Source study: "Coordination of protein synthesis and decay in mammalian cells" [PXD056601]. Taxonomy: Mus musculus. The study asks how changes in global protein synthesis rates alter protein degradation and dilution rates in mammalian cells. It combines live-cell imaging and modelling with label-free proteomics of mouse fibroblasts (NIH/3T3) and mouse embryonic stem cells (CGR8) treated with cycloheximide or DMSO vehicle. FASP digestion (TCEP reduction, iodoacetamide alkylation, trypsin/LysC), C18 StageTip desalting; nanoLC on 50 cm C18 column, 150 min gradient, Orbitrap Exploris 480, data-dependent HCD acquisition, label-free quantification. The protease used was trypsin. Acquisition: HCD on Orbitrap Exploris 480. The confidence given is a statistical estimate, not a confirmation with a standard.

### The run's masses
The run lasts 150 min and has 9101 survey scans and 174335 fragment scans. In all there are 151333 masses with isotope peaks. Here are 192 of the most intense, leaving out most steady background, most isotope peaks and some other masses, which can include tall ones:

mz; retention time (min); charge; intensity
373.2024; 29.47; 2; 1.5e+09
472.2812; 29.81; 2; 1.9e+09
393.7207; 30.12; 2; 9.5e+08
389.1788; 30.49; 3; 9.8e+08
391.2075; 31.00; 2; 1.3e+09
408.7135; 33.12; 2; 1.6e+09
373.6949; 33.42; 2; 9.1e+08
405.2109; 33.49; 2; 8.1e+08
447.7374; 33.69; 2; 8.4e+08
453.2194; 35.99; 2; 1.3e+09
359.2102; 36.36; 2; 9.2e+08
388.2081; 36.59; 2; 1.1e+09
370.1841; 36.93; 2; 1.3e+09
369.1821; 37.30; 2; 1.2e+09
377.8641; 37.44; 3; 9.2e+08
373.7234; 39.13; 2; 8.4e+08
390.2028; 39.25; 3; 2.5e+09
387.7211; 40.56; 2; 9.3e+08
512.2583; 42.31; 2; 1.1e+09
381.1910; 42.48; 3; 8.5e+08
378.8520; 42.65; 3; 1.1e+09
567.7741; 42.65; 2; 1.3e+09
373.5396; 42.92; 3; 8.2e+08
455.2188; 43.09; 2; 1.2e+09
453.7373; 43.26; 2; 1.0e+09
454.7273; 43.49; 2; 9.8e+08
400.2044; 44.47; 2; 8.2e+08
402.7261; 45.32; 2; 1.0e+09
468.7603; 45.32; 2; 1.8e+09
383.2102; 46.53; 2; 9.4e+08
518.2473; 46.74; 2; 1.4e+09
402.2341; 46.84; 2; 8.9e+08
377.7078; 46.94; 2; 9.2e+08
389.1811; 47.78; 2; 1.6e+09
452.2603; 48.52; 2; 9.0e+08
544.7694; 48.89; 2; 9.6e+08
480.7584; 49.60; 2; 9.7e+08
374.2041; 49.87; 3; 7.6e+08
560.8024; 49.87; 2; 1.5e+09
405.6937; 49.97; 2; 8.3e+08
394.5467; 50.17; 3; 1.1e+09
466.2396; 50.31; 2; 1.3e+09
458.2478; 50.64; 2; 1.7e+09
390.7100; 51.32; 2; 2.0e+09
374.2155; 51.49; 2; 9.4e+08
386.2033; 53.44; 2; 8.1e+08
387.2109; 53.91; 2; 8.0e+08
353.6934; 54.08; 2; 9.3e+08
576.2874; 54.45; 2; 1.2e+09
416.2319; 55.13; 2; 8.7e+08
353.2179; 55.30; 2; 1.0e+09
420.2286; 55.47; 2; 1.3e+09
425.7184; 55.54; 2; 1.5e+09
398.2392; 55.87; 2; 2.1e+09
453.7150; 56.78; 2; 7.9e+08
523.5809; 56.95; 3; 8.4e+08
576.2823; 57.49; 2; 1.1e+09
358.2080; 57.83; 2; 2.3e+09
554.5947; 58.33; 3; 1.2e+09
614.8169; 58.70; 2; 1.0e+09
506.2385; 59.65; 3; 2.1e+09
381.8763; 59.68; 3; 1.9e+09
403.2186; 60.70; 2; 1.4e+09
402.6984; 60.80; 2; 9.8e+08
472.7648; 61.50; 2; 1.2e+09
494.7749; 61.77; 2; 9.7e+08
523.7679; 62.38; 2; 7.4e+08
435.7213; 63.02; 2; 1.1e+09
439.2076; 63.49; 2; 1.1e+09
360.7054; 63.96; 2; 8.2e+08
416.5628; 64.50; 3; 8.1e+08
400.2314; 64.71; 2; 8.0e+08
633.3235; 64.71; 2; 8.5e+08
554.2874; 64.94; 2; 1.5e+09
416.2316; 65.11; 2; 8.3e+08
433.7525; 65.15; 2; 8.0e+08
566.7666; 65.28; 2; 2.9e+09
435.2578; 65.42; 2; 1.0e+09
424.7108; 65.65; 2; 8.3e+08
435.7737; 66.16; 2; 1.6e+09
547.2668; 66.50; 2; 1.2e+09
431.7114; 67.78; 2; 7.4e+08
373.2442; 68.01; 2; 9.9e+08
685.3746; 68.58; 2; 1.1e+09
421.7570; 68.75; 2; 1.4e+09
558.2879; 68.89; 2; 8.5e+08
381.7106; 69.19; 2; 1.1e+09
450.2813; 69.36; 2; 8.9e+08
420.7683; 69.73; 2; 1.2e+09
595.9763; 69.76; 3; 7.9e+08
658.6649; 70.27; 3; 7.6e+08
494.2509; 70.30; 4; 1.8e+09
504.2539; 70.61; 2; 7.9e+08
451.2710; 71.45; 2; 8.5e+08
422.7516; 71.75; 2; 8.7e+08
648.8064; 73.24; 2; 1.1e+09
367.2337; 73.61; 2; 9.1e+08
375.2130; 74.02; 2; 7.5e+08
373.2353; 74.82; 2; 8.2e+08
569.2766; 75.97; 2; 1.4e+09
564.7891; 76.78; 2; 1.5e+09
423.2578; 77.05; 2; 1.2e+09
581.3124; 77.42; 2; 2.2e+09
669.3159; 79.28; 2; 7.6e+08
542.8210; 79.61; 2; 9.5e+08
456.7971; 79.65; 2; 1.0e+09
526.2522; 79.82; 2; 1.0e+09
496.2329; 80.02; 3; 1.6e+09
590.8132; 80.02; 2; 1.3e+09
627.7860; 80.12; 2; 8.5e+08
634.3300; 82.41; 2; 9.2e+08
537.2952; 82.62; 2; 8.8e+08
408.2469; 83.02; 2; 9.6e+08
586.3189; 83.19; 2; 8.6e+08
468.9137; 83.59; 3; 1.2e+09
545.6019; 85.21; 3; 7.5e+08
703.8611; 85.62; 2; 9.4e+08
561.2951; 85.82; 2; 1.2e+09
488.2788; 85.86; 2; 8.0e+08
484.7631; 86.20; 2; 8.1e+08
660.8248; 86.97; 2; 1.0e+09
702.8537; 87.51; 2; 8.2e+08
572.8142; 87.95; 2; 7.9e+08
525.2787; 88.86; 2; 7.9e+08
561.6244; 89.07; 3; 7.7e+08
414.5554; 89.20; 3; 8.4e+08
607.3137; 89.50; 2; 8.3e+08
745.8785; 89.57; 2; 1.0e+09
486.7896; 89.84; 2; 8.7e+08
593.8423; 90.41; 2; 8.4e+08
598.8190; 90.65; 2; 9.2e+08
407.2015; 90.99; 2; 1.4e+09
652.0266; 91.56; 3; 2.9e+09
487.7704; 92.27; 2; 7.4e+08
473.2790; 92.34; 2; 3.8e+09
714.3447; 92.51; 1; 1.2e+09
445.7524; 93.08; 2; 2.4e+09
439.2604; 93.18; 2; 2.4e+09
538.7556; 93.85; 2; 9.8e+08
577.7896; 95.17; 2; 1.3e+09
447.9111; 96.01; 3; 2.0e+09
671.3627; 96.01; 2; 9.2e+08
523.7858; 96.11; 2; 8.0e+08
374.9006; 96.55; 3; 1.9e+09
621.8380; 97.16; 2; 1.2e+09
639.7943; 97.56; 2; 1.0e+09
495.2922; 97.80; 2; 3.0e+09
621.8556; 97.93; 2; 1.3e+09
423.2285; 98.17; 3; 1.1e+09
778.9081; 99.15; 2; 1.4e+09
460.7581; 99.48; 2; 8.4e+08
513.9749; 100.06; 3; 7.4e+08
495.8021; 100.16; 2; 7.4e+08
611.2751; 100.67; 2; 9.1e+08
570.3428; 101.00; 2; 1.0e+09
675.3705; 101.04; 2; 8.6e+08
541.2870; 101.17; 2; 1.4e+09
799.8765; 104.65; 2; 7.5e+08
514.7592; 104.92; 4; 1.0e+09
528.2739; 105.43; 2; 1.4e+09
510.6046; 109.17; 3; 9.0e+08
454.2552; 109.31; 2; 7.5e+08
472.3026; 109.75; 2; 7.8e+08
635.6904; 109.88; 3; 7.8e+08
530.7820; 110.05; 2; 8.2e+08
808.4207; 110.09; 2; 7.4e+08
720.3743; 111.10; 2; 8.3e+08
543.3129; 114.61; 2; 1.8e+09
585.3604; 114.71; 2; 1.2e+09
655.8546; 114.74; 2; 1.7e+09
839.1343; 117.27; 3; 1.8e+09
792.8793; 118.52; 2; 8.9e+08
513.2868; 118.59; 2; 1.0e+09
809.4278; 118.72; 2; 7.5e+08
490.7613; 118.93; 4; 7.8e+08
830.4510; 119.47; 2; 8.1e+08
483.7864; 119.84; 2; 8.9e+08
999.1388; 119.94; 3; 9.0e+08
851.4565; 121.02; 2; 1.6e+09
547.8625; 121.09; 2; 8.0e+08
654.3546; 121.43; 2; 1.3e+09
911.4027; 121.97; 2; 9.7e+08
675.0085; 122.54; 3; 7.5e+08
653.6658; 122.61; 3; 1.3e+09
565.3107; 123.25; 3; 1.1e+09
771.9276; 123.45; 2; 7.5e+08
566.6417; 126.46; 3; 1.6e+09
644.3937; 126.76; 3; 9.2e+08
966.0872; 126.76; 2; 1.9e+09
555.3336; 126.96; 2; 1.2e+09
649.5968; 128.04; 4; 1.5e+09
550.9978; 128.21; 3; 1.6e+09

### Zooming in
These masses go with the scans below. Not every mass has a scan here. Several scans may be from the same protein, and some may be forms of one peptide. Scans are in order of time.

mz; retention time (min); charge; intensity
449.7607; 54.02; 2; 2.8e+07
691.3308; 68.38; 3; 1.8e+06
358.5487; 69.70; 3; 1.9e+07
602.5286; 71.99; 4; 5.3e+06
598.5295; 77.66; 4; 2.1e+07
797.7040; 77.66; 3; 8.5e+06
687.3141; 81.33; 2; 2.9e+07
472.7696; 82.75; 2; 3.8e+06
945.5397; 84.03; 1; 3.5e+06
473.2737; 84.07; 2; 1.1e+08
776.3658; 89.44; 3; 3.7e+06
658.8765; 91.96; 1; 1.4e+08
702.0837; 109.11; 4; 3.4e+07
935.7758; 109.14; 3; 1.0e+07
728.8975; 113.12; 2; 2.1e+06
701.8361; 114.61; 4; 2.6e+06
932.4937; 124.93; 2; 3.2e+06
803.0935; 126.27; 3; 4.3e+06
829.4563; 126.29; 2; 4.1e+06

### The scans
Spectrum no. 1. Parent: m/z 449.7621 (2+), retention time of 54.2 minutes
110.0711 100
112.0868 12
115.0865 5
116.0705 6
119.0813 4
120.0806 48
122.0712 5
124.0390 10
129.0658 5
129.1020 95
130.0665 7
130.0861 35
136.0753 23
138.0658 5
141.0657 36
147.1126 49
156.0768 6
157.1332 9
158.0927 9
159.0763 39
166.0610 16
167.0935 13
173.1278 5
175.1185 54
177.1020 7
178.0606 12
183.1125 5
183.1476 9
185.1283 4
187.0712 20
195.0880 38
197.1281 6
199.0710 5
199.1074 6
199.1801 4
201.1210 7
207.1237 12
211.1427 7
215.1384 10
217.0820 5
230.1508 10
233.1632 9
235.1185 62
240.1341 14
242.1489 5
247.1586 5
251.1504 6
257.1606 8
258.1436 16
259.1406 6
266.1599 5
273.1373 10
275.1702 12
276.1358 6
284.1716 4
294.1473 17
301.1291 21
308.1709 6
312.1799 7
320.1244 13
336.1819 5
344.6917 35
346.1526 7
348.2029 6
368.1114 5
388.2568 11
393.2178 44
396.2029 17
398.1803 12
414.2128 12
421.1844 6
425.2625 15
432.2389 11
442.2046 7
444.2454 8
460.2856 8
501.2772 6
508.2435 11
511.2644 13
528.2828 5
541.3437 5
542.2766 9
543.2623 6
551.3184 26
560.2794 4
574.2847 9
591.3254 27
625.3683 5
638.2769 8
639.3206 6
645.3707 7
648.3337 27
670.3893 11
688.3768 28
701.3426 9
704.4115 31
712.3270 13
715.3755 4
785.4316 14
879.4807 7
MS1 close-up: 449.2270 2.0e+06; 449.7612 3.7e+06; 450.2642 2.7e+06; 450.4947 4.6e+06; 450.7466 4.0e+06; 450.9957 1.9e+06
Peaks accounted for: 147.1126 -> y1 | 275.1702 -> y2 | 388.2568 -> y3 | 551.3184 -> y4 | 688.3768 -> y5 | 344.6917 -> y5 2+ | 785.4316 -> y6 | 393.2178 -> y6 2+ | 211.1427 -> b2 | 348.2029 -> b3 | 511.2644 -> b4 | 129.1020 -> y1-H2O | 130.0861 -> y1-NH3 | 257.1606 -> y2-H2O | 258.1436 -> y2-NH3 | 336.1819 -> y5-NH3 2+ | 183.1476 -> a2 | 398.1803 -> PHY internal | 414.2128 -> HYL internal | 639.3206 -> PHYLQ internal | 110.0711 -> Imm-H | 136.0753 -> Imm-Y
Putative peptide: LPHYLQK (99%)
Source protein: CTP synthase 1 (Ctps1, P70698)

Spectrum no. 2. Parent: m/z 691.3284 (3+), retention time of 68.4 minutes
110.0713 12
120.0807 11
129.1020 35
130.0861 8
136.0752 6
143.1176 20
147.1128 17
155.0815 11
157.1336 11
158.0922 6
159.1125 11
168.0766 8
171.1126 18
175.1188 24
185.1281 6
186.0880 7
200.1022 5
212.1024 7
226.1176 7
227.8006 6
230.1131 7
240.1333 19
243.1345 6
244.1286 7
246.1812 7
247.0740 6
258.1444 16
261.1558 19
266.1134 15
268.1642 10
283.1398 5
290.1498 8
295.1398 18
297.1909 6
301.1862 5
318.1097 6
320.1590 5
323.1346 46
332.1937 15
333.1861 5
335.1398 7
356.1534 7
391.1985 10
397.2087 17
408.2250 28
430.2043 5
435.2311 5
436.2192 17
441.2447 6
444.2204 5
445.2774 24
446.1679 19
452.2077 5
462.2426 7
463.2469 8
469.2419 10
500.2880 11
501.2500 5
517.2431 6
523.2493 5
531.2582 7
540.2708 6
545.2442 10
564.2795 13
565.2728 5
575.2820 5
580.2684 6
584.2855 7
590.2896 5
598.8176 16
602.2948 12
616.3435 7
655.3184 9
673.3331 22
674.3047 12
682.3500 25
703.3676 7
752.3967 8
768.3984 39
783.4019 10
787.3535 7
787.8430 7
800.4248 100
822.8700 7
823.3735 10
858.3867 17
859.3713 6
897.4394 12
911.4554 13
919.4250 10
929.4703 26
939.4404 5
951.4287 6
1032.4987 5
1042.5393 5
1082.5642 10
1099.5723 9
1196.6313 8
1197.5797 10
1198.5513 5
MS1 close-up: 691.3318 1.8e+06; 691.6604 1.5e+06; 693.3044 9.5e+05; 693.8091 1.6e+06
Peaks accounted for: 175.1188 -> y1 | 290.1498 -> y2 | 500.2880 -> y4 | 768.3984 -> y7 | 897.4394 -> y8 | 1082.5642 -> y10 | 1197.5797 -> y11 | 787.3535 -> y14 2+ | 822.8700 -> y15 2+ | 858.3867 -> y16 2+ | 951.4287 -> y18 2+ | 171.1126 -> b2 | 258.1444 -> b3 | 158.0922 -> y1-NH3 | 590.2896 -> y11-H2O 2+ | 240.1333 -> b3-H2O | 143.1176 -> a2 | 823.3735 -> y15 2+ isotope
Putative peptide: VASVAAC(cam)DTDGKEPGNPLDR (99%)
Source protein: Transcription elongation factor, mitochondrial (Tefm, Q5SSK3)

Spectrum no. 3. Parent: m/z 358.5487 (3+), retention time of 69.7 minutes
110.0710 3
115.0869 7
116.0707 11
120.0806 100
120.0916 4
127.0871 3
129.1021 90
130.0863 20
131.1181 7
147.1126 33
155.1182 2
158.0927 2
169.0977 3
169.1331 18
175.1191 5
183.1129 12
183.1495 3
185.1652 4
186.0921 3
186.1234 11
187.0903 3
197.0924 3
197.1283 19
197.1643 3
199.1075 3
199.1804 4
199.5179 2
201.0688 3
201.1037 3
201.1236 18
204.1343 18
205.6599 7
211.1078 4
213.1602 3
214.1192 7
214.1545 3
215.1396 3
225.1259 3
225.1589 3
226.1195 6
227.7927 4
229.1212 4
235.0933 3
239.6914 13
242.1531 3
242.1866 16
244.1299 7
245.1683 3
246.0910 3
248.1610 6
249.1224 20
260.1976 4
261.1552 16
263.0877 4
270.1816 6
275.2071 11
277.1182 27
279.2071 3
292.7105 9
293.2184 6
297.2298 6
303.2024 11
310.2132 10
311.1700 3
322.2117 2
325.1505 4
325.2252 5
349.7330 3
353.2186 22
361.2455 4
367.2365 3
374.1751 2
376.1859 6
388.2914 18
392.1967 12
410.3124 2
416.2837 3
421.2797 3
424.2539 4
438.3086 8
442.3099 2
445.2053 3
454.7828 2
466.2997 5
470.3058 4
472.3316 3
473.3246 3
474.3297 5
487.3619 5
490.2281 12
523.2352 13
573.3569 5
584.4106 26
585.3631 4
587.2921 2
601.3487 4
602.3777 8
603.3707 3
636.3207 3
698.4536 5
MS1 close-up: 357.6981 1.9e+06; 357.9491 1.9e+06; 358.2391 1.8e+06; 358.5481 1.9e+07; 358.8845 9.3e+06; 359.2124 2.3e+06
Peaks accounted for: 147.1126 -> y1 | 275.2071 -> y2 | 388.2914 -> y3 | 487.3619 -> y4 | 584.4106 -> y5 | 292.7105 -> y5 2+ | 698.4536 -> y6 | 349.7330 -> y6 2+ | 277.1182 -> b2 | 376.1859 -> b3 | 490.2281 -> b4 | 129.1021 -> y1-H2O | 130.0863 -> y1-NH3 | 454.7828 -> y8-H2O 2+ | 249.1224 -> a2 | 310.2132 -> PVL internal | 311.1700 -> VNP internal | 424.2539 -> NPVL internal | 120.0806 -> Imm-F
Putative peptide: FEVNPVLKK (99%)
Source protein: CTP synthase 1 (Ctps1, P70698)
Probably mixed in: IKPVLMMNK [z=3] - 242.1866 -> b2 | 261.1552 -> y2 | 392.1967 -> y3 | 438.3086 -> b4 | 523.2352 -> y4 | 636.3207 -> y5

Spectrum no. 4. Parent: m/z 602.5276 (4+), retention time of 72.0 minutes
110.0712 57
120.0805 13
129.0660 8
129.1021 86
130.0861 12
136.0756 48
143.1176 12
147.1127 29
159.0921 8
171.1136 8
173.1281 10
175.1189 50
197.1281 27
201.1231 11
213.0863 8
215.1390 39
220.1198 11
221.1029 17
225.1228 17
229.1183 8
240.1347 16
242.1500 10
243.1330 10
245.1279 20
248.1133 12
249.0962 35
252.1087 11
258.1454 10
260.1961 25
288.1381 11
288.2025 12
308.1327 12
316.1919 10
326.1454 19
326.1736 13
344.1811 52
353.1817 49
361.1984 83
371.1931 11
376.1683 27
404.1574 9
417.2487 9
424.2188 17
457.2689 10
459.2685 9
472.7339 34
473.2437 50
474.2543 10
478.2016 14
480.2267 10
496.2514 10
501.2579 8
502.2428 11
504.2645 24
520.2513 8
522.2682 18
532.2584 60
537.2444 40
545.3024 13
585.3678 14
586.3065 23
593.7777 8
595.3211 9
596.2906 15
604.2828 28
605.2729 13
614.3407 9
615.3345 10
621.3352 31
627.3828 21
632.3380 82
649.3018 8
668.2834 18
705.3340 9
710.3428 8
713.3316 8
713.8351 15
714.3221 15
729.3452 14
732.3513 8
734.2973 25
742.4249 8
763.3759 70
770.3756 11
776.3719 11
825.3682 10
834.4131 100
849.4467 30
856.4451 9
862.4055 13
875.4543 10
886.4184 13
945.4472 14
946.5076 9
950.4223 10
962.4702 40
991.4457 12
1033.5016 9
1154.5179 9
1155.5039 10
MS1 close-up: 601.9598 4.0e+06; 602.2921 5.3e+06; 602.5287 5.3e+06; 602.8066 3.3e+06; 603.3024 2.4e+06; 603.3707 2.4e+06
Peaks accounted for: 175.1189 -> y1 | 480.2267 -> y4 | 537.2444 -> y5 | 668.2834 -> y6 | 950.4223 -> y9 | 326.1454 -> b3 | 522.2682 -> b5 | 621.3352 -> b6 | 849.4467 -> b8 | 729.3452 -> b13 2+ | 473.2437 -> y5-CH4SO | 604.2828 -> y6-CH4SO | 886.4184 -> y9-CH4SO | 308.1327 -> b3-H2O | 962.4702 -> b9-H2O | 110.0712 -> Imm-H
Putative peptide: TSHPVVIDMPEHNPGQMGGTM(ox)R (90%)
Source protein: CTP synthase 1 (Ctps1, P70698)
Probably mixed in: ESYDDVSSFR [z=2] - 496.2514 -> y4 | 595.3211 -> y5 | 710.3428 -> y6 | 825.3682 -> y7

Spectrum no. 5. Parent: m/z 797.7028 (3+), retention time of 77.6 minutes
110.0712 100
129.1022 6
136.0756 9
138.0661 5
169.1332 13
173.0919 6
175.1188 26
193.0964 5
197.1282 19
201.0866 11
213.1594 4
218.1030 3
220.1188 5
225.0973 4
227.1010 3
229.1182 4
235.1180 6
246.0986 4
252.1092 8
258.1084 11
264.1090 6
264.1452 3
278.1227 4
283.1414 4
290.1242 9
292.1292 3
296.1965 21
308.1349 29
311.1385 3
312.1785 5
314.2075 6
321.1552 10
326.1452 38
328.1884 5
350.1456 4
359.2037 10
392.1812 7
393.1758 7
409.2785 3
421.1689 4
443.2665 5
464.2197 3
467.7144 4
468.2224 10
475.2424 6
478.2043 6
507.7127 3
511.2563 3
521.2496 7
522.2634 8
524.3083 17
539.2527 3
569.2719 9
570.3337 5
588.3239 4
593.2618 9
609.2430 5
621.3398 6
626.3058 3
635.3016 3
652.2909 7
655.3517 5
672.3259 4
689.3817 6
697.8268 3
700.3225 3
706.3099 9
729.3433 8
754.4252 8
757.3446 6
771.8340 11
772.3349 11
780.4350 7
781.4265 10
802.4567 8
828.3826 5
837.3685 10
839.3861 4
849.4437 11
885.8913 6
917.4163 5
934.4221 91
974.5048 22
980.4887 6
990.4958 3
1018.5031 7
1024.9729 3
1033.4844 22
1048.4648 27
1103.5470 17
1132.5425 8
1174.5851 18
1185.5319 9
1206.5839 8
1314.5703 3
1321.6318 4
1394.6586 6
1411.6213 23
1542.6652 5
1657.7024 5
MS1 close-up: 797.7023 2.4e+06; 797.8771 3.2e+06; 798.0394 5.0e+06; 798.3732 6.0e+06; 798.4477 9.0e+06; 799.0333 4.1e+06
Relative to scan 4, this peptide measures about 15.99 Da lighter. Recurring here: scan 4's b3, b5, b6, b8, b13 2+ and y1. Shifted by that mass: scan 4's y5 to 521.2496, y6 to 652.2909, y9 to 934.4221.
Peaks accounted for: 175.1188 -> y1 | 521.2496 -> y5 | 652.2909 -> y6 | 837.3685 -> y8 | 934.4221 -> y9 | 467.7144 -> y9 2+ | 1048.4648 -> y10 | 1185.5319 -> y11 | 593.2618 -> y11 2+ | 1314.5703 -> y12 | 1411.6213 -> y13 | 706.3099 -> y13 2+ | 1542.6652 -> y14 | 771.8340 -> y14 2+ | 1657.7024 -> y15 | 885.8913 -> y16 2+ | 1033.4844 -> y19 2+ | 326.1452 -> b3 | 522.2634 -> b5 | 621.3398 -> b6 | 849.4437 -> b8 | 980.4887 -> b9 | 1206.5839 -> b11 | 672.3259 -> b12 2+ | 729.3433 -> b13 2+ | 1024.9729 -> y19-NH3 2+ | 308.1349 -> b3-H2O | 169.1332 -> PV-CO internal | 197.1282 -> PV internal | 213.1594 -> VI internal | 225.0973 -> SH internal | 227.1010 -> PE internal | 229.1182 -> ID internal | 235.1180 -> HP internal | 252.1092 -> HN internal | 283.1414 -> PGQ internal | 296.1965 -> PVV internal | 328.1884 -> VID internal | 409.2785 -> PVVI internal | 478.2043 -> PEHN internal | 524.3083 -> PVVID internal | 655.3517 -> PVVIDM internal | 110.0712 -> Imm-H | 772.3349 -> y14 2+ isotope
Putative peptide: TSHPVVIDMPEHNPGQMGGTMR (99%)
Source protein: CTP synthase 1 (Ctps1, P70698)

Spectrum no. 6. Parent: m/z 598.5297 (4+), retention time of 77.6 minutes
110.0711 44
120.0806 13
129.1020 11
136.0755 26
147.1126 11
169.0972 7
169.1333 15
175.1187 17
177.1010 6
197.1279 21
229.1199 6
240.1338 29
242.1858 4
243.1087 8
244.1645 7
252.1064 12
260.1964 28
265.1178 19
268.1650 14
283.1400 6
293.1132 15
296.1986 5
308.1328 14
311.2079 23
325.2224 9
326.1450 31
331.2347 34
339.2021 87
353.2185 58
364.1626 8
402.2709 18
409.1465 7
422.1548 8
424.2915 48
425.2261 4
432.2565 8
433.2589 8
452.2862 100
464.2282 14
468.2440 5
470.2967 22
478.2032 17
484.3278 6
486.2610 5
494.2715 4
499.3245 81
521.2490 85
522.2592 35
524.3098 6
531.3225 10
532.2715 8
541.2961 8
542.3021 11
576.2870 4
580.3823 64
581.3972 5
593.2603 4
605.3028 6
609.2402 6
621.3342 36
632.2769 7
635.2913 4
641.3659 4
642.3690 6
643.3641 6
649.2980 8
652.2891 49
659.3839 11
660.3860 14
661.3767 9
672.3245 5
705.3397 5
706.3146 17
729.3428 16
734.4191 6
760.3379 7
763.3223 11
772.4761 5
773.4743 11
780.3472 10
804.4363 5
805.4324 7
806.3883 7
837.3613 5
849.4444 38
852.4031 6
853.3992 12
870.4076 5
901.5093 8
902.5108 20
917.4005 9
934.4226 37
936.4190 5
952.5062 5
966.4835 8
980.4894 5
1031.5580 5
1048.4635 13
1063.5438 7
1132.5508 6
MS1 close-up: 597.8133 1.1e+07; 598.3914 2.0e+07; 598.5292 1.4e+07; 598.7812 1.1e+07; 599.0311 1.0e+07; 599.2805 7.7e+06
Same neutral mass as scan 5, in a different charge state and at about the same time. Shared peaks include scan 5's y1, y5, y6, y8, y9, y10, y11 2+ and y13 2+.
Peaks accounted for: 175.1187 -> y1 | 464.2282 -> y4 | 521.2490 -> y5 | 652.2891 -> y6 | 780.3472 -> y7 | 837.3613 -> y8 | 934.4226 -> y9 | 1048.4635 -> y10 | 593.2603 -> y11 2+ | 706.3146 -> y13 2+ | 326.1450 -> b3 | 621.3342 -> b6 | 734.4191 -> b7 | 849.4444 -> b8 | 425.2261 -> b8 2+ | 980.4894 -> b9 | 672.3245 -> b12 2+ | 729.3428 -> b13 2+ | 806.3883 -> b15 2+ | 870.4076 -> b16 2+ | 763.3223 -> y7-NH3 | 917.4005 -> y9-NH3 | 308.1328 -> b3-H2O | 283.1400 -> PGQ internal | 296.1986 -> PVV internal | 364.1626 -> PEH internal | 478.2032 -> PEHN internal | 524.3098 -> PVVID internal | 632.2769 -> PEHNPG internal | 110.0711 -> Imm-H
Putative peptide: TSHPVVIDMPEHNPGQMGGTMR (99%)
Source protein: CTP synthase 1 (Ctps1, P70698)

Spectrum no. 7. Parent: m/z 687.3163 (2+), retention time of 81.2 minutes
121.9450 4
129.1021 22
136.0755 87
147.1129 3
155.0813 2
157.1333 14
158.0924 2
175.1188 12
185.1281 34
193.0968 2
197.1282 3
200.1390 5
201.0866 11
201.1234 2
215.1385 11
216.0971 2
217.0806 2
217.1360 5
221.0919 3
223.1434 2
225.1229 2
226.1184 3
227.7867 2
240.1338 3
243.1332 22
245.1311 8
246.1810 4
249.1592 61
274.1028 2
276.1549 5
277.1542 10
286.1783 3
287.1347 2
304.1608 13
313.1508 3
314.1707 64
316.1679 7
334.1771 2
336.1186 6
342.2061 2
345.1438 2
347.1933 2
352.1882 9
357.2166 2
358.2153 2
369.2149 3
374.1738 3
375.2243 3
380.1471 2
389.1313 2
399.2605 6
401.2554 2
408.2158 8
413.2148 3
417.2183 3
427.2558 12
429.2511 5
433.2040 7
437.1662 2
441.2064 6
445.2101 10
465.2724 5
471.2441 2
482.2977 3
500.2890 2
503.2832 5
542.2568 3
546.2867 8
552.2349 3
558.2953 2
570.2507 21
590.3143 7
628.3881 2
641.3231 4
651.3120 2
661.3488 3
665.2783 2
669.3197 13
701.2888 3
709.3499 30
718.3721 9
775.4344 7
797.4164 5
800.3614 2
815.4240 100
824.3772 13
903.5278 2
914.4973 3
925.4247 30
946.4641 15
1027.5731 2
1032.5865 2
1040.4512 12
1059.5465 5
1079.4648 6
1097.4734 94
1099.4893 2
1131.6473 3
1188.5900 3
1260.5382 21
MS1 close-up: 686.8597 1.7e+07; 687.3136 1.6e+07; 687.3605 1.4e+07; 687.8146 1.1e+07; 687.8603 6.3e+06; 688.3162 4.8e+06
Peaks accounted for: 175.1188 -> y1 | 304.1608 -> y2 | 433.2040 -> y3 | 546.2867 -> y4 | 709.3499 -> y5 | 824.3772 -> y6 | 925.4247 -> y7 | 1040.4512 -> y8 | 1097.4734 -> y9 | 1260.5382 -> y10 | 277.1542 -> b2 | 334.1771 -> b3 | 665.2783 -> b6 | 158.0924 -> y1-NH3 | 287.1347 -> y2-NH3 | 1079.4648 -> y9-H2O | 316.1679 -> b3-H2O | 249.1592 -> a2 | 193.0968 -> YG-CO internal | 215.1385 -> LE-CO internal | 217.0806 -> DT internal | 221.0919 -> YG internal | 225.1229 -> LE-H2O internal | 243.1332 -> LE internal | 274.1028 -> GDT internal | 336.1186 -> YGD internal | 380.1471 -> TDY internal | 389.1313 -> GDTD internal | 437.1662 -> YGDT internal | 136.0755 -> Imm-Y
Putative peptide: LYGDTDYLEER (99%)
Source protein: CTP synthase 1 (Ctps1, P70698)
Probably mixed in: IAELMPGASGAEVK [z=2] - 147.1129 -> y1 | 185.1281 -> b2 | 246.1810 -> y2 | 314.1707 -> b3 | 375.2243 -> y3 | 427.2558 -> b4 | 503.2832 -> y5 | 558.2953 -> b5 | 590.3143 -> y6 | 661.3488 -> y7 | 718.3721 -> y8 | 815.4240 -> y9 | 946.4641 -> y10 | 1059.5465 -> y11 | 1188.5900 -> y12

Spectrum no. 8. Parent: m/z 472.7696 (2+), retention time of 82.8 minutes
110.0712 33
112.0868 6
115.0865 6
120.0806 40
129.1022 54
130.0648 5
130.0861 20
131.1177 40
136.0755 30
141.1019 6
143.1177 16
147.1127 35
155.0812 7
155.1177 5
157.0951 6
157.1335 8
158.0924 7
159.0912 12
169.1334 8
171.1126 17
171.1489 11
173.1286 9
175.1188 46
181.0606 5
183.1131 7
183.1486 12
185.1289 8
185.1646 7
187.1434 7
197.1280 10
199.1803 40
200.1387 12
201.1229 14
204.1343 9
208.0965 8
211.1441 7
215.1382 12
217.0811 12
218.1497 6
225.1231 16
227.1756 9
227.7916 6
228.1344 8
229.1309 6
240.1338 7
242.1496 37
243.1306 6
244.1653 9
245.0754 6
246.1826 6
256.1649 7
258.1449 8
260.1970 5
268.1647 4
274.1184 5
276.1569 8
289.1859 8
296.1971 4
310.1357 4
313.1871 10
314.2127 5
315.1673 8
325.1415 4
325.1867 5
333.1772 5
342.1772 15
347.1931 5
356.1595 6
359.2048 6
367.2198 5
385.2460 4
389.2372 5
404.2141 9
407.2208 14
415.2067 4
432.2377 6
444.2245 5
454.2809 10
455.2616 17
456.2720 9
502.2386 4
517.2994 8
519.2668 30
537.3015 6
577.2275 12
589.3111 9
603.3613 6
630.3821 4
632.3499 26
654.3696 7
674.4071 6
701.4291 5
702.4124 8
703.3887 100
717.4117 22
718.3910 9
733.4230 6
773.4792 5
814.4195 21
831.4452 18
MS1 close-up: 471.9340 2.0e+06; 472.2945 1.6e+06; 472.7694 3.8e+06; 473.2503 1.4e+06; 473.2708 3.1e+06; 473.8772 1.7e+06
Peaks accounted for: 175.1188 -> y1 | 432.2377 -> y3 | 519.2668 -> y4 | 632.3499 -> y5 | 703.3887 -> y6 | 831.4452 -> y7 | 242.1496 -> b2 | 313.1871 -> b3 | 158.0924 -> y1-NH3 | 229.1309 -> y2-NH3 | 415.2067 -> y3-NH3 | 502.2386 -> y4-NH3 | 814.4195 -> y7-NH3 | 407.2208 -> y7-H2O 2+ | 225.1231 -> b2-NH3 | 112.0868 -> Imm-R-NH3 | 159.0912 -> Imm-W
Putative peptide: LQAISWAR (99%)
Source protein: CTP synthase 2 (Ctps2, P70303)

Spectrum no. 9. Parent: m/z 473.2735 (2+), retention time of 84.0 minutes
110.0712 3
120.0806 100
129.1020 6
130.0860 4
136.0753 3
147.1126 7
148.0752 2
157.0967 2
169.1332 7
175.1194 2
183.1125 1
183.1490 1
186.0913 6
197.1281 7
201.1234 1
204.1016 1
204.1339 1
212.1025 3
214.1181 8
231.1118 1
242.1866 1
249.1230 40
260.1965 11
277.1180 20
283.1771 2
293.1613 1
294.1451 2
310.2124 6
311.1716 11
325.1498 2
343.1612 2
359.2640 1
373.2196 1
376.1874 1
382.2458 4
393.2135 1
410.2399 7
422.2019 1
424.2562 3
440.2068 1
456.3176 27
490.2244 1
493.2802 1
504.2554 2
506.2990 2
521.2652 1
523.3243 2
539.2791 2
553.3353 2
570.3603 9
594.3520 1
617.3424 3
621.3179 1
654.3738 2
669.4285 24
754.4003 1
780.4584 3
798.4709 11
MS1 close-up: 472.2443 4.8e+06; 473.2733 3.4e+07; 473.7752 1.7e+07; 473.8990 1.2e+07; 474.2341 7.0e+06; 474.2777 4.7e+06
Against scan 3, this peptide measures about 128.09 Da lighter. Recurring here: that scan's b2, b3, b4 and y1. Shifted by that mass: that scan's y3 to 260.1965 (y2 here), y4 to 359.2640 (y3 here), y5 to 456.3176 (y4 here), y6 to 570.3603 (y5 here).
Peaks accounted for: 147.1126 -> y1 | 260.1965 -> y2 | 359.2640 -> y3 | 456.3176 -> y4 | 570.3603 -> y5 | 669.4285 -> y6 | 798.4709 -> y7 | 277.1180 -> b2 | 376.1874 -> b3 | 490.2244 -> b4 | 129.1020 -> y1-H2O | 130.0860 -> y1-NH3 | 242.1866 -> y2-H2O | 553.3353 -> y5-NH3 | 780.4584 -> y7-H2O | 249.1230 -> a2 | 169.1332 -> PV-CO internal | 197.1281 -> PV internal | 212.1025 -> NP internal | 214.1181 -> VN internal | 310.2124 -> PVL internal | 311.1716 -> VNP internal | 325.1498 -> EVN-H2O internal | 343.1612 -> EVN internal | 410.2399 -> VNPV internal | 424.2562 -> NPVL internal | 120.0806 -> Imm-F
Putative peptide: FEVNPVLK (99%)
Source protein: CTP synthase 1 (Ctps1, P70698)

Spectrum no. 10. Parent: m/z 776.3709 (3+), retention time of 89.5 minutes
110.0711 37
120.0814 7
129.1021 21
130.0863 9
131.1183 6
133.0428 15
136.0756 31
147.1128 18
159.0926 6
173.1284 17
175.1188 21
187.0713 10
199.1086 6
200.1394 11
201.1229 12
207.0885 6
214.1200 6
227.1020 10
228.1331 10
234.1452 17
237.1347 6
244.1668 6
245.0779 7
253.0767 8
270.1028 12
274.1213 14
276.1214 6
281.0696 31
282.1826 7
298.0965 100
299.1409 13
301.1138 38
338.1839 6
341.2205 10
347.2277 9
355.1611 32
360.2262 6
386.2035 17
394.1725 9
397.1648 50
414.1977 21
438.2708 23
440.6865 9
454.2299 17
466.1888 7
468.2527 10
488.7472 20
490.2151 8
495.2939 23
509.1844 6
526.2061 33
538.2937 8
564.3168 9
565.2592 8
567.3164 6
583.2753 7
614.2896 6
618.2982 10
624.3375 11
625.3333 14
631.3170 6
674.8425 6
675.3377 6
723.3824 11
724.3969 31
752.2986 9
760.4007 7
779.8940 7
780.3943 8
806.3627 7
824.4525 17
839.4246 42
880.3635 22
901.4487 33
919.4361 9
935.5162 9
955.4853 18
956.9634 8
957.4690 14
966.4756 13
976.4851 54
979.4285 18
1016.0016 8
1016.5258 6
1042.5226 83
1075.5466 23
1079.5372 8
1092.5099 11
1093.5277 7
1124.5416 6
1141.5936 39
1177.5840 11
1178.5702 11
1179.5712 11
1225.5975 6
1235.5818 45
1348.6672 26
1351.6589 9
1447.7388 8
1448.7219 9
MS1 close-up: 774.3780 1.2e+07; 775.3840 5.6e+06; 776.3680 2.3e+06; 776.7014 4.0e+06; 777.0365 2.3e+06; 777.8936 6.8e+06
Peaks accounted for: 175.1188 -> y1 | 338.1839 -> y2 | 538.2937 -> y4 | 625.3333 -> y5 | 724.3969 -> y6 | 839.4246 -> y7 | 976.4851 -> y8 | 488.7472 -> y8 2+ | 1075.5466 -> y9 | 1235.5818 -> y10 | 618.2982 -> y10 2+ | 1348.6672 -> y11 | 674.8425 -> y11 2+ | 1447.7388 -> y12 | 901.4487 -> y15 2+ | 298.0965 -> b2 | 397.1648 -> b3 | 526.2061 -> b4 | 752.2986 -> b6 | 880.3635 -> b7 | 440.6865 -> b7 2+ | 979.4285 -> b8 | 490.2151 -> b8 2+ | 1092.5099 -> b9 | 779.8940 -> y13-NH3 2+ | 956.9634 -> y16-H2O 2+ | 957.4690 -> y16-NH3 2+ | 133.0428 -> a1 | 270.1028 -> a2 | 173.1284 -> SI-CO internal | 199.1086 -> EP-CO internal | 200.1394 -> QV-CO internal | 201.1229 -> SI internal | 227.1020 -> EP internal | 228.1331 -> QV internal | 237.1347 -> HV internal | 274.1213 -> IC(cam) internal | 341.2205 -> QVI internal | 355.1611 -> PEQ internal | 454.2299 -> PEQV internal | 567.3164 -> PEQVI internal | 110.0711 -> Imm-H | 136.0756 -> Imm-Y | 780.3943 -> y13-NH3 2+ isotope
Putative peptide: C(cam)HVEPEQVIC(cam)VHDVSSIYR (99%)
Source protein: CTP synthase 1 (Ctps1, P70698)

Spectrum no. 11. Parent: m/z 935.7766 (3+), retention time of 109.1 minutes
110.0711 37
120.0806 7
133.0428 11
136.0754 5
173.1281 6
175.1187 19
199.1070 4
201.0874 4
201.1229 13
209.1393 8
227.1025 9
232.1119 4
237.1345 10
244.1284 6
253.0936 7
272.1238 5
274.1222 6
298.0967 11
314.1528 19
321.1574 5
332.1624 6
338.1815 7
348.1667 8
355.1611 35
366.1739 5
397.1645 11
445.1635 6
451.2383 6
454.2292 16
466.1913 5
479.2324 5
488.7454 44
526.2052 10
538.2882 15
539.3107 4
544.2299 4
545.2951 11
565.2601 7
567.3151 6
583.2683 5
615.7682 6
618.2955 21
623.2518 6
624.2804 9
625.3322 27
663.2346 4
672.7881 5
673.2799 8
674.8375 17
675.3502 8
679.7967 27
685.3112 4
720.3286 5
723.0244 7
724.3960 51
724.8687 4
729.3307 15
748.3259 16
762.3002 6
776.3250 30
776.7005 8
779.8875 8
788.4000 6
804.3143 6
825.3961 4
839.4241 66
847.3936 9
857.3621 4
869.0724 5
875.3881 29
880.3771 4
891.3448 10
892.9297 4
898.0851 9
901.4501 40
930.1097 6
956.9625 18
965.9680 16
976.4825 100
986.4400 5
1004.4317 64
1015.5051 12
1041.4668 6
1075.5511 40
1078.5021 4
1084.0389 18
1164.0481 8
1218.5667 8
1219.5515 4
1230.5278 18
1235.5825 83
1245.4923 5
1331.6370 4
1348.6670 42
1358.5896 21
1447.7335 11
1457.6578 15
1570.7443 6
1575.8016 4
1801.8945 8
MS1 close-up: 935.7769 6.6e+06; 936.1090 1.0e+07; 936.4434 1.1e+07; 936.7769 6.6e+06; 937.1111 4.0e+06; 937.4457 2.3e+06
Relative to scan 10, this peptide measures about 478.22 Da heavier. The peaks in common include that scan's y8 2+, y9, y10, y10 2+, y11, y11 2+, y12 and y15 2+. Moved by the same mass: scan 10's b2 to 776.3250 (b6 here), b3 to 875.3881 (b7 here), b4 to 1004.4317 (b8 here), b6 to 1230.5278 (b10 here), b7 to 1358.5896 (b11 here).
Peaks accounted for: 175.1187 -> y1 | 338.1815 -> y2 | 625.3322 -> y5 | 724.3960 -> y6 | 839.4241 -> y7 | 976.4825 -> y8 | 488.7454 -> y8 2+ | 1075.5511 -> y9 | 1235.5825 -> y10 | 618.2955 -> y10 2+ | 1348.6670 -> y11 | 674.8375 -> y11 2+ | 1447.7335 -> y12 | 1575.8016 -> y13 | 788.4000 -> y13 2+ | 1801.8945 -> y15 | 901.4501 -> y15 2+ | 965.9680 -> y16 2+ | 1015.5051 -> y17 2+ | 1084.0389 -> y18 2+ | 1164.0481 -> y19 2+ | 825.3961 -> y20 3+ | 869.0724 -> y21 3+ | 898.0851 -> y22 3+ | 201.1229 -> b2 | 332.1624 -> b3 | 479.2324 -> b4 | 776.3250 -> b6 | 875.3881 -> b7 | 1004.4317 -> b8 | 1230.5278 -> b10 | 615.7682 -> b10 2+ | 1358.5896 -> b11 | 679.7967 -> b11 2+ | 1457.6578 -> b12 | 729.3307 -> b12 2+ | 1570.7443 -> b13 | 1041.4668 -> b17 2+ | 321.1574 -> y2-NH3 | 1218.5667 -> y10-NH3 | 1331.6370 -> y11-NH3 | 779.8875 -> y13-NH3 2+ | 892.9297 -> y15-NH3 2+ | 956.9625 -> y16-H2O 2+ | 314.1528 -> b3-H2O | 720.3286 -> b12-H2O 2+ | 173.1281 -> a2 | 451.2383 -> a4 | 748.3259 -> a6 | 847.3936 -> a7 | 930.1097 -> precursor-NH3 3+ | 199.1070 -> EP-CO internal | 209.1393 -> HV-CO internal | 227.1025 -> EP internal | 237.1345 -> HV internal | 253.0936 -> HD internal | 274.1222 -> IC(cam) internal | 298.0967 -> C(cam)H internal | 348.1667 -> HVE-H2O internal | 355.1611 -> PEQ internal | 366.1739 -> HVE internal | 397.1645 -> C(cam)HV internal | 445.1635 -> FC(cam)H internal | 454.2292 -> PEQV internal | 526.2052 -> C(cam)HVE internal | 544.2299 -> FC(cam)HV internal | 567.3151 -> PEQVI internal | 110.0711 -> Imm-H | 120.0806 -> Imm-F | 133.0428 -> Imm-C(cam) | 136.0754 -> Imm-Y
Putative peptide: ISMFC(cam)HVEPEQVIC(cam)VHDVSSIYR (99%)
Source protein: CTP synthase 1 (Ctps1, P70698)

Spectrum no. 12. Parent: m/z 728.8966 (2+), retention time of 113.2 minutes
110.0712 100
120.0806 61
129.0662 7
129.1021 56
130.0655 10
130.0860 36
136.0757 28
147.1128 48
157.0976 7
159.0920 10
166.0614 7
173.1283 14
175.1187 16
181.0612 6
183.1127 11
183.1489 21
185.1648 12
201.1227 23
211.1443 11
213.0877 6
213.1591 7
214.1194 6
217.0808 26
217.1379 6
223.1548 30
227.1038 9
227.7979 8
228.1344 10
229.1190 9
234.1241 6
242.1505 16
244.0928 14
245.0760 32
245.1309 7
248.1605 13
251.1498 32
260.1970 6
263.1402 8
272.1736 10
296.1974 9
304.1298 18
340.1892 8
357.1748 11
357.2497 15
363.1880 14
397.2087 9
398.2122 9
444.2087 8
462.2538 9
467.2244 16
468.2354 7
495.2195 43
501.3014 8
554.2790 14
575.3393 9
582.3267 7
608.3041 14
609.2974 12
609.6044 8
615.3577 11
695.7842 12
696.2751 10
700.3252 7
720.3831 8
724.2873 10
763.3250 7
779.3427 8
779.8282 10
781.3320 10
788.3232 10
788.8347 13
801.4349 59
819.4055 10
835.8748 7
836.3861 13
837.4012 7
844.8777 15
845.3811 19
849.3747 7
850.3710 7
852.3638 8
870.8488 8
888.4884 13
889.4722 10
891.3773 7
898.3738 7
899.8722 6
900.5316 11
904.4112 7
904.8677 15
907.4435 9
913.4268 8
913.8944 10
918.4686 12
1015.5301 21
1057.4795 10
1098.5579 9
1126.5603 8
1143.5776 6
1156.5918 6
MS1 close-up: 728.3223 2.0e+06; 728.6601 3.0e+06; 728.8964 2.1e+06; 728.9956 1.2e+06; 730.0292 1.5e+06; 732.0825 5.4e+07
Peaks accounted for: 147.1128 -> y1 | 248.1605 -> y2 | 363.1880 -> y3 | 462.2538 -> y4 | 575.3393 -> y5 | 801.4349 -> y7 | 1015.5301 -> y9 | 201.1227 -> b2 | 129.1021 -> y1-H2O | 130.0860 -> y1-NH3 | 1126.5603 -> y10-NH3 | 183.1127 -> b2-H2O | 296.1974 -> b3-H2O | 173.1283 -> a2 | 720.3831 -> precursor-NH3 2+ | 340.1892 -> PEL internal | 357.1748 -> LQD internal | 444.2087 -> SLQD internal | 554.2790 -> PELVD internal
Putative peptide: LSLQDVPELVDTK (99%)
Source protein: Refilin-B (Rflnb, Q5SVD0)

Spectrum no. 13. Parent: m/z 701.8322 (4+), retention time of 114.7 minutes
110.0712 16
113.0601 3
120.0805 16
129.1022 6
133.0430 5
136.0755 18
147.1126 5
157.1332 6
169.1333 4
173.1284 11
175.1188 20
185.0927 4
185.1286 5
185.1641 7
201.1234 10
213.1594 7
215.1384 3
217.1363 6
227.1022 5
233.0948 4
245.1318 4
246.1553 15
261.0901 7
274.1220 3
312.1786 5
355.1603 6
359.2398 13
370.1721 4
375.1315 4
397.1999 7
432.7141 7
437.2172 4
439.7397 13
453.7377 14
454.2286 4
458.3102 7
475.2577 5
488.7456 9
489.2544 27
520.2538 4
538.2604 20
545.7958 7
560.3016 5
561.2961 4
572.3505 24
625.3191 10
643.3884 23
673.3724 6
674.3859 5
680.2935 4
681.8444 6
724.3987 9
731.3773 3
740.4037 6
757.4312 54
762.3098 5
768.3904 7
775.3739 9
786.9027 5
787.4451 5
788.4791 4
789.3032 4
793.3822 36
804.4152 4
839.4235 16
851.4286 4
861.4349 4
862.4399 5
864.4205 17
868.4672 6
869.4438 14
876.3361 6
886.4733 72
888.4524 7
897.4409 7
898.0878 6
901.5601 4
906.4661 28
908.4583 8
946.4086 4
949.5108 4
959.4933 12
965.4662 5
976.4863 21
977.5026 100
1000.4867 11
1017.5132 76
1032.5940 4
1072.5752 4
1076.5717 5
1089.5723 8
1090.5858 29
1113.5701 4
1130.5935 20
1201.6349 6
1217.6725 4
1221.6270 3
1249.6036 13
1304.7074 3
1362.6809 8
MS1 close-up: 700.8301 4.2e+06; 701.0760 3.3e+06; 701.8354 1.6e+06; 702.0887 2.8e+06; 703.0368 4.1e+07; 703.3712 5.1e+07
Peaks accounted for: 175.1188 -> y1 | 724.3987 -> y6 | 839.4235 -> y7 | 976.4863 -> y8 | 488.7456 -> y8 2+ | 1089.5723 -> y9 | 1249.6036 -> y10 | 1362.6809 -> y11 | 681.8444 -> y11 2+ | 731.3773 -> y12 2+ | 908.4583 -> y15 2+ | 965.4662 -> y16 2+ | 201.1234 -> b2 | 786.9027 -> y13-NH3 2+ | 851.4286 -> y14-NH3 2+ | 173.1284 -> a2 | 110.0712 -> Imm-H | 120.0805 -> Imm-F | 133.0430 -> Imm-C(cam) | 136.0755 -> Imm-Y
Putative peptide: ISMFC(cam)HVNPEQVIC(cam)IHDVSSIYR (90%)
Source protein: CTP synthase 2 (Ctps2, P70303)

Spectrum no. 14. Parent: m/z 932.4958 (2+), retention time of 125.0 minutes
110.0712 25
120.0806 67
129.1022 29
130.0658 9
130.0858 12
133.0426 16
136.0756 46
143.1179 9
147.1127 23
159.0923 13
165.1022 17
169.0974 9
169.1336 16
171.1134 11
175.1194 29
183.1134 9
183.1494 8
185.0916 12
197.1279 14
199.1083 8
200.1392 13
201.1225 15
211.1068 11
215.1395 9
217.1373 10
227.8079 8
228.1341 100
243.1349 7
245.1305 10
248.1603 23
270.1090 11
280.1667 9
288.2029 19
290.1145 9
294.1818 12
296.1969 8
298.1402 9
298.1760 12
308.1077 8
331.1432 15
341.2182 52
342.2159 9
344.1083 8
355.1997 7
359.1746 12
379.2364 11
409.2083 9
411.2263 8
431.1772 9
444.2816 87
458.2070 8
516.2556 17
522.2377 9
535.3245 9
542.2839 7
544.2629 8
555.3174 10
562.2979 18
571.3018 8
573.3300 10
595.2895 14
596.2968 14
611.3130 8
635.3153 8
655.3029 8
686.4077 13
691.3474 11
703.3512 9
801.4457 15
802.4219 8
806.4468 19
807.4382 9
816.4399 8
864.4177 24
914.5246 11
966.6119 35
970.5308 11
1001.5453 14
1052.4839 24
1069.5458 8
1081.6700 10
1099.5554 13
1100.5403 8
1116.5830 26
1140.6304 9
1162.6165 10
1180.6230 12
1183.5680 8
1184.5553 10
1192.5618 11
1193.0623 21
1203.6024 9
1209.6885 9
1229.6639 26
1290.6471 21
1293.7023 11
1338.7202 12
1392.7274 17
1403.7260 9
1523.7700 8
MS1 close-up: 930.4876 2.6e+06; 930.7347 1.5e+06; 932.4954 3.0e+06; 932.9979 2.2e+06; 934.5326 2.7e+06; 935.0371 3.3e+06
Peaks accounted for: 147.1127 -> y1 | 248.1603 -> y2 | 444.2816 -> y4 | 573.3300 -> y5 | 686.4077 -> y6 | 914.5246 -> y8 | 1001.5453 -> y9 | 1116.5830 -> y10 | 1229.6639 -> y11 | 1392.7274 -> y12 | 1523.7700 -> y13 | 228.1341 -> b2 | 341.2182 -> b3 | 635.3153 -> b5 | 129.1022 -> y1-H2O | 130.0858 -> y1-NH3 | 555.3174 -> y5-H2O | 1099.5554 -> y10-NH3 | 211.1068 -> b2-NH3 | 200.1392 -> a2 | 280.1667 -> PVT-H2O internal | 298.1760 -> PVT internal | 359.1746 -> NLM internal | 431.1772 -> DSID internal | 522.2377 -> NLMY internal | 136.0756 -> Imm-Y
Putative peptide: LNLMYIDSIDLEPVTK (99%)
Source protein: CTP synthase 2 (Ctps2, P70303)

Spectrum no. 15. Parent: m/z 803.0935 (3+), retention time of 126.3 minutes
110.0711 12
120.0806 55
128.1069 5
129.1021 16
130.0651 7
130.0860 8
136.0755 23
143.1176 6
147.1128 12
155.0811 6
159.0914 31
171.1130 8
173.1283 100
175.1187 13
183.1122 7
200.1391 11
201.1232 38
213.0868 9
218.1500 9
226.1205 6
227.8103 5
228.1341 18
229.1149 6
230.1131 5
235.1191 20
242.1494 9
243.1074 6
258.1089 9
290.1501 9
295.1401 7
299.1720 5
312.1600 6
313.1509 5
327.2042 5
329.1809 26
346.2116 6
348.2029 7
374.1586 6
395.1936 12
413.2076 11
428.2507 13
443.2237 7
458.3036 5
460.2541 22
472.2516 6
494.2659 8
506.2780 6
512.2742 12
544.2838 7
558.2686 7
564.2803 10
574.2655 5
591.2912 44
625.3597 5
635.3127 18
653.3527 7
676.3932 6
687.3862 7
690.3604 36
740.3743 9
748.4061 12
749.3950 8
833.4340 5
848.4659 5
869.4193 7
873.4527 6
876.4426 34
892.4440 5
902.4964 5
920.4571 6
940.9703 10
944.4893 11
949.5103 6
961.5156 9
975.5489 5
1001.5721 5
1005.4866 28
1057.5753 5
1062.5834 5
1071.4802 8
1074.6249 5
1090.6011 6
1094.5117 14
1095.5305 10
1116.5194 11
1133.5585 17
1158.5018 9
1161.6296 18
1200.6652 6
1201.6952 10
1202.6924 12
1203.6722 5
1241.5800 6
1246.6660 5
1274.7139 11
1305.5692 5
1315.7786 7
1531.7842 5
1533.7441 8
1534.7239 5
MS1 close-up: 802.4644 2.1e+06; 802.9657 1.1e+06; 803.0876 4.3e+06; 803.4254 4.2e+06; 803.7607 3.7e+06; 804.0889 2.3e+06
Peaks accounted for: 147.1128 -> y1 | 218.1500 -> y2 | 346.2116 -> y3 | 460.2541 -> y4 | 591.2912 -> y5 | 690.3604 -> y6 | 876.4426 -> y7 | 1005.4866 -> y8 | 1133.5585 -> y9 | 1533.7441 -> y13 | 892.4440 -> y15 2+ | 940.9703 -> y16 2+ | 201.1232 -> b2 | 329.1809 -> b3 | 428.2507 -> b4 | 975.5489 -> b9 | 1090.6011 -> b10 | 1161.6296 -> b11 | 1274.7139 -> b12 | 129.1021 -> y1-H2O | 130.0860 -> y1-NH3 | 200.1391 -> y2-H2O | 443.2237 -> y4-NH3 | 574.2655 -> y5-NH3 | 1116.5194 -> y9-NH3 | 558.2686 -> y9-H2O 2+ | 183.1122 -> b2-H2O | 312.1600 -> b3-NH3 | 173.1283 -> a2 | 228.1341 -> VQ internal | 230.1131 -> QE-CO internal | 235.1191 -> PH internal | 242.1494 -> IQ internal | 243.1074 -> NQ internal | 258.1089 -> QE internal | 327.2042 -> VQV internal | 348.2029 -> PHI internal | 564.2803 -> PHITD internal | 635.3127 -> PHITDA internal | 110.0711 -> Imm-H | 159.0914 -> Imm-W
Putative peptide: TVQVVPHITDAIQEWVMNQAK (90%)
Source protein: CTP synthase 2 (Ctps2, P70303)

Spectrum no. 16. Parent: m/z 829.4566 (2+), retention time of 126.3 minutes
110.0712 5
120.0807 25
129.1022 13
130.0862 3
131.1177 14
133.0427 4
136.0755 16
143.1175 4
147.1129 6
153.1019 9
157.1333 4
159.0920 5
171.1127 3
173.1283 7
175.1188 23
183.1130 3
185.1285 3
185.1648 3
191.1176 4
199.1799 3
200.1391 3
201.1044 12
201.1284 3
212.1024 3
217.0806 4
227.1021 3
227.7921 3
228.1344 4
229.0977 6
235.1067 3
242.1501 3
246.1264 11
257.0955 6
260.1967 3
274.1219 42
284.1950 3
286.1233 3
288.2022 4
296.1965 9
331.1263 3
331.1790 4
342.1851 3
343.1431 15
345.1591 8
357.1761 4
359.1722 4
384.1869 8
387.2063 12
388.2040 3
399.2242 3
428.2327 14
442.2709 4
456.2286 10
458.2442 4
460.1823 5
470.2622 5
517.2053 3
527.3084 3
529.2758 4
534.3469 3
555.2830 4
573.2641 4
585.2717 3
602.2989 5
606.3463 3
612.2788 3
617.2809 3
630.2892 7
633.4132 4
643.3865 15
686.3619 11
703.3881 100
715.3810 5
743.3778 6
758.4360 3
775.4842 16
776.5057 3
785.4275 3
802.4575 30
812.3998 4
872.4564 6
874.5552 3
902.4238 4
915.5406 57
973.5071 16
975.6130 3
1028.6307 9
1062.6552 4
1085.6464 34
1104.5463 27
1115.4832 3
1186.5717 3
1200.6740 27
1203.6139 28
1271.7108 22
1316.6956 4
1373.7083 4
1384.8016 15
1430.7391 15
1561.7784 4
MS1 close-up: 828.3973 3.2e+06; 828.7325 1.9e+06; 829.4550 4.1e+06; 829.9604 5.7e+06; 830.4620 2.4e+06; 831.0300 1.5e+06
Peaks accounted for: 175.1188 -> y1 | 288.2022 -> y2 | 703.3881 -> y7 | 802.4575 -> y8 | 915.5406 -> y9 | 1028.6307 -> y10 | 1085.6464 -> y11 | 1200.6740 -> y12 | 1271.7108 -> y13 | 1384.8016 -> y14 | 274.1219 -> b2 | 387.2063 -> b3 | 458.2442 -> b4 | 630.2892 -> b6 | 743.3778 -> b7 | 686.3619 -> y7-NH3 | 785.4275 -> y8-NH3 | 612.2788 -> b6-H2O | 246.1264 -> a2 | 602.2989 -> a6 | 715.3810 -> a7 | 143.1175 -> GI-CO internal | 157.1333 -> LA-CO internal | 171.1127 -> GI internal | 185.1285 -> LA internal | 212.1024 -> PGG internal | 284.1950 -> GIL internal | 345.1591 -> C(cam)LA internal | 357.1761 -> LADG internal | 359.1722 -> PGGF internal | 399.2242 -> DGIL internal | 529.2758 -> PGGFGI internal | 120.0807 -> Imm-F | 133.0427 -> Imm-C(cam)
Putative peptide: LC(cam)LADGILVPGGFGIR (99%)
Source protein: CTP synthase 2 (Ctps2, P70303)

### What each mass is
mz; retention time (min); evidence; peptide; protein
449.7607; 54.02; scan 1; LPHYLQK; Ctps1
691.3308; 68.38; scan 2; VASVAAC(cam)DTDGKEPGNPLDR; Tefm
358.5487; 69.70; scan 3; FEVNPVLKK; Ctps1
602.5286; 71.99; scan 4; TSHPVVIDMPEHNPGQMGGTM(ox)R; Ctps1
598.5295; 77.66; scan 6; TSHPVVIDMPEHNPGQMGGTMR; Ctps1
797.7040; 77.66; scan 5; TSHPVVIDMPEHNPGQMGGTMR; Ctps1
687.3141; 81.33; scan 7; LYGDTDYLEER; Ctps1
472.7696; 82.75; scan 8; LQAISWAR; Ctps2
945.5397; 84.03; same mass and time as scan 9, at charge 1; FEVNPVLK; Ctps1
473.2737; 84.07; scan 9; FEVNPVLK; Ctps1
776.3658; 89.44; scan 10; C(cam)HVEPEQVIC(cam)VHDVSSIYR; Ctps1
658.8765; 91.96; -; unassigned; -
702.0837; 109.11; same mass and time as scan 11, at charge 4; ISMFC(cam)HVEPEQVIC(cam)VHDVSSIYR; Ctps1
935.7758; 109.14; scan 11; ISMFC(cam)HVEPEQVIC(cam)VHDVSSIYR; Ctps1
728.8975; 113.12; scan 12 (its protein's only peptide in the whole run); LSLQDVPELVDTK; Rflnb (rests on one peptide)
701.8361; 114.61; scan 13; ISMFC(cam)HVNPEQVIC(cam)IHDVSSIYR; Ctps2
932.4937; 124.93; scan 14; LNLMYIDSIDLEPVTK; Ctps2
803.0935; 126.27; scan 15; TVQVVPHITDAIQEWVMNQAK; Ctps2
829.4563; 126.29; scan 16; LC(cam)LADGILVPGGFGIR; Ctps2

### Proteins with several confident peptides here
- Scans 1, 3, 4, 5, 6, 7, 9, 10 and 11: 7 peptides of CTP synthase 1 (Ctps1, P70698). These scans cover residues 230-252, 428-449, 467-477, 482-490 and 551-557 of its 591 residues.
- Scans 8, 13, 14, 15 and 16: 5 peptides of CTP synthase 2 (Ctps2, P70303). These scans cover residues 110-130, 230-252, 332-347, 361-376 and 382-389 of its 586 residues.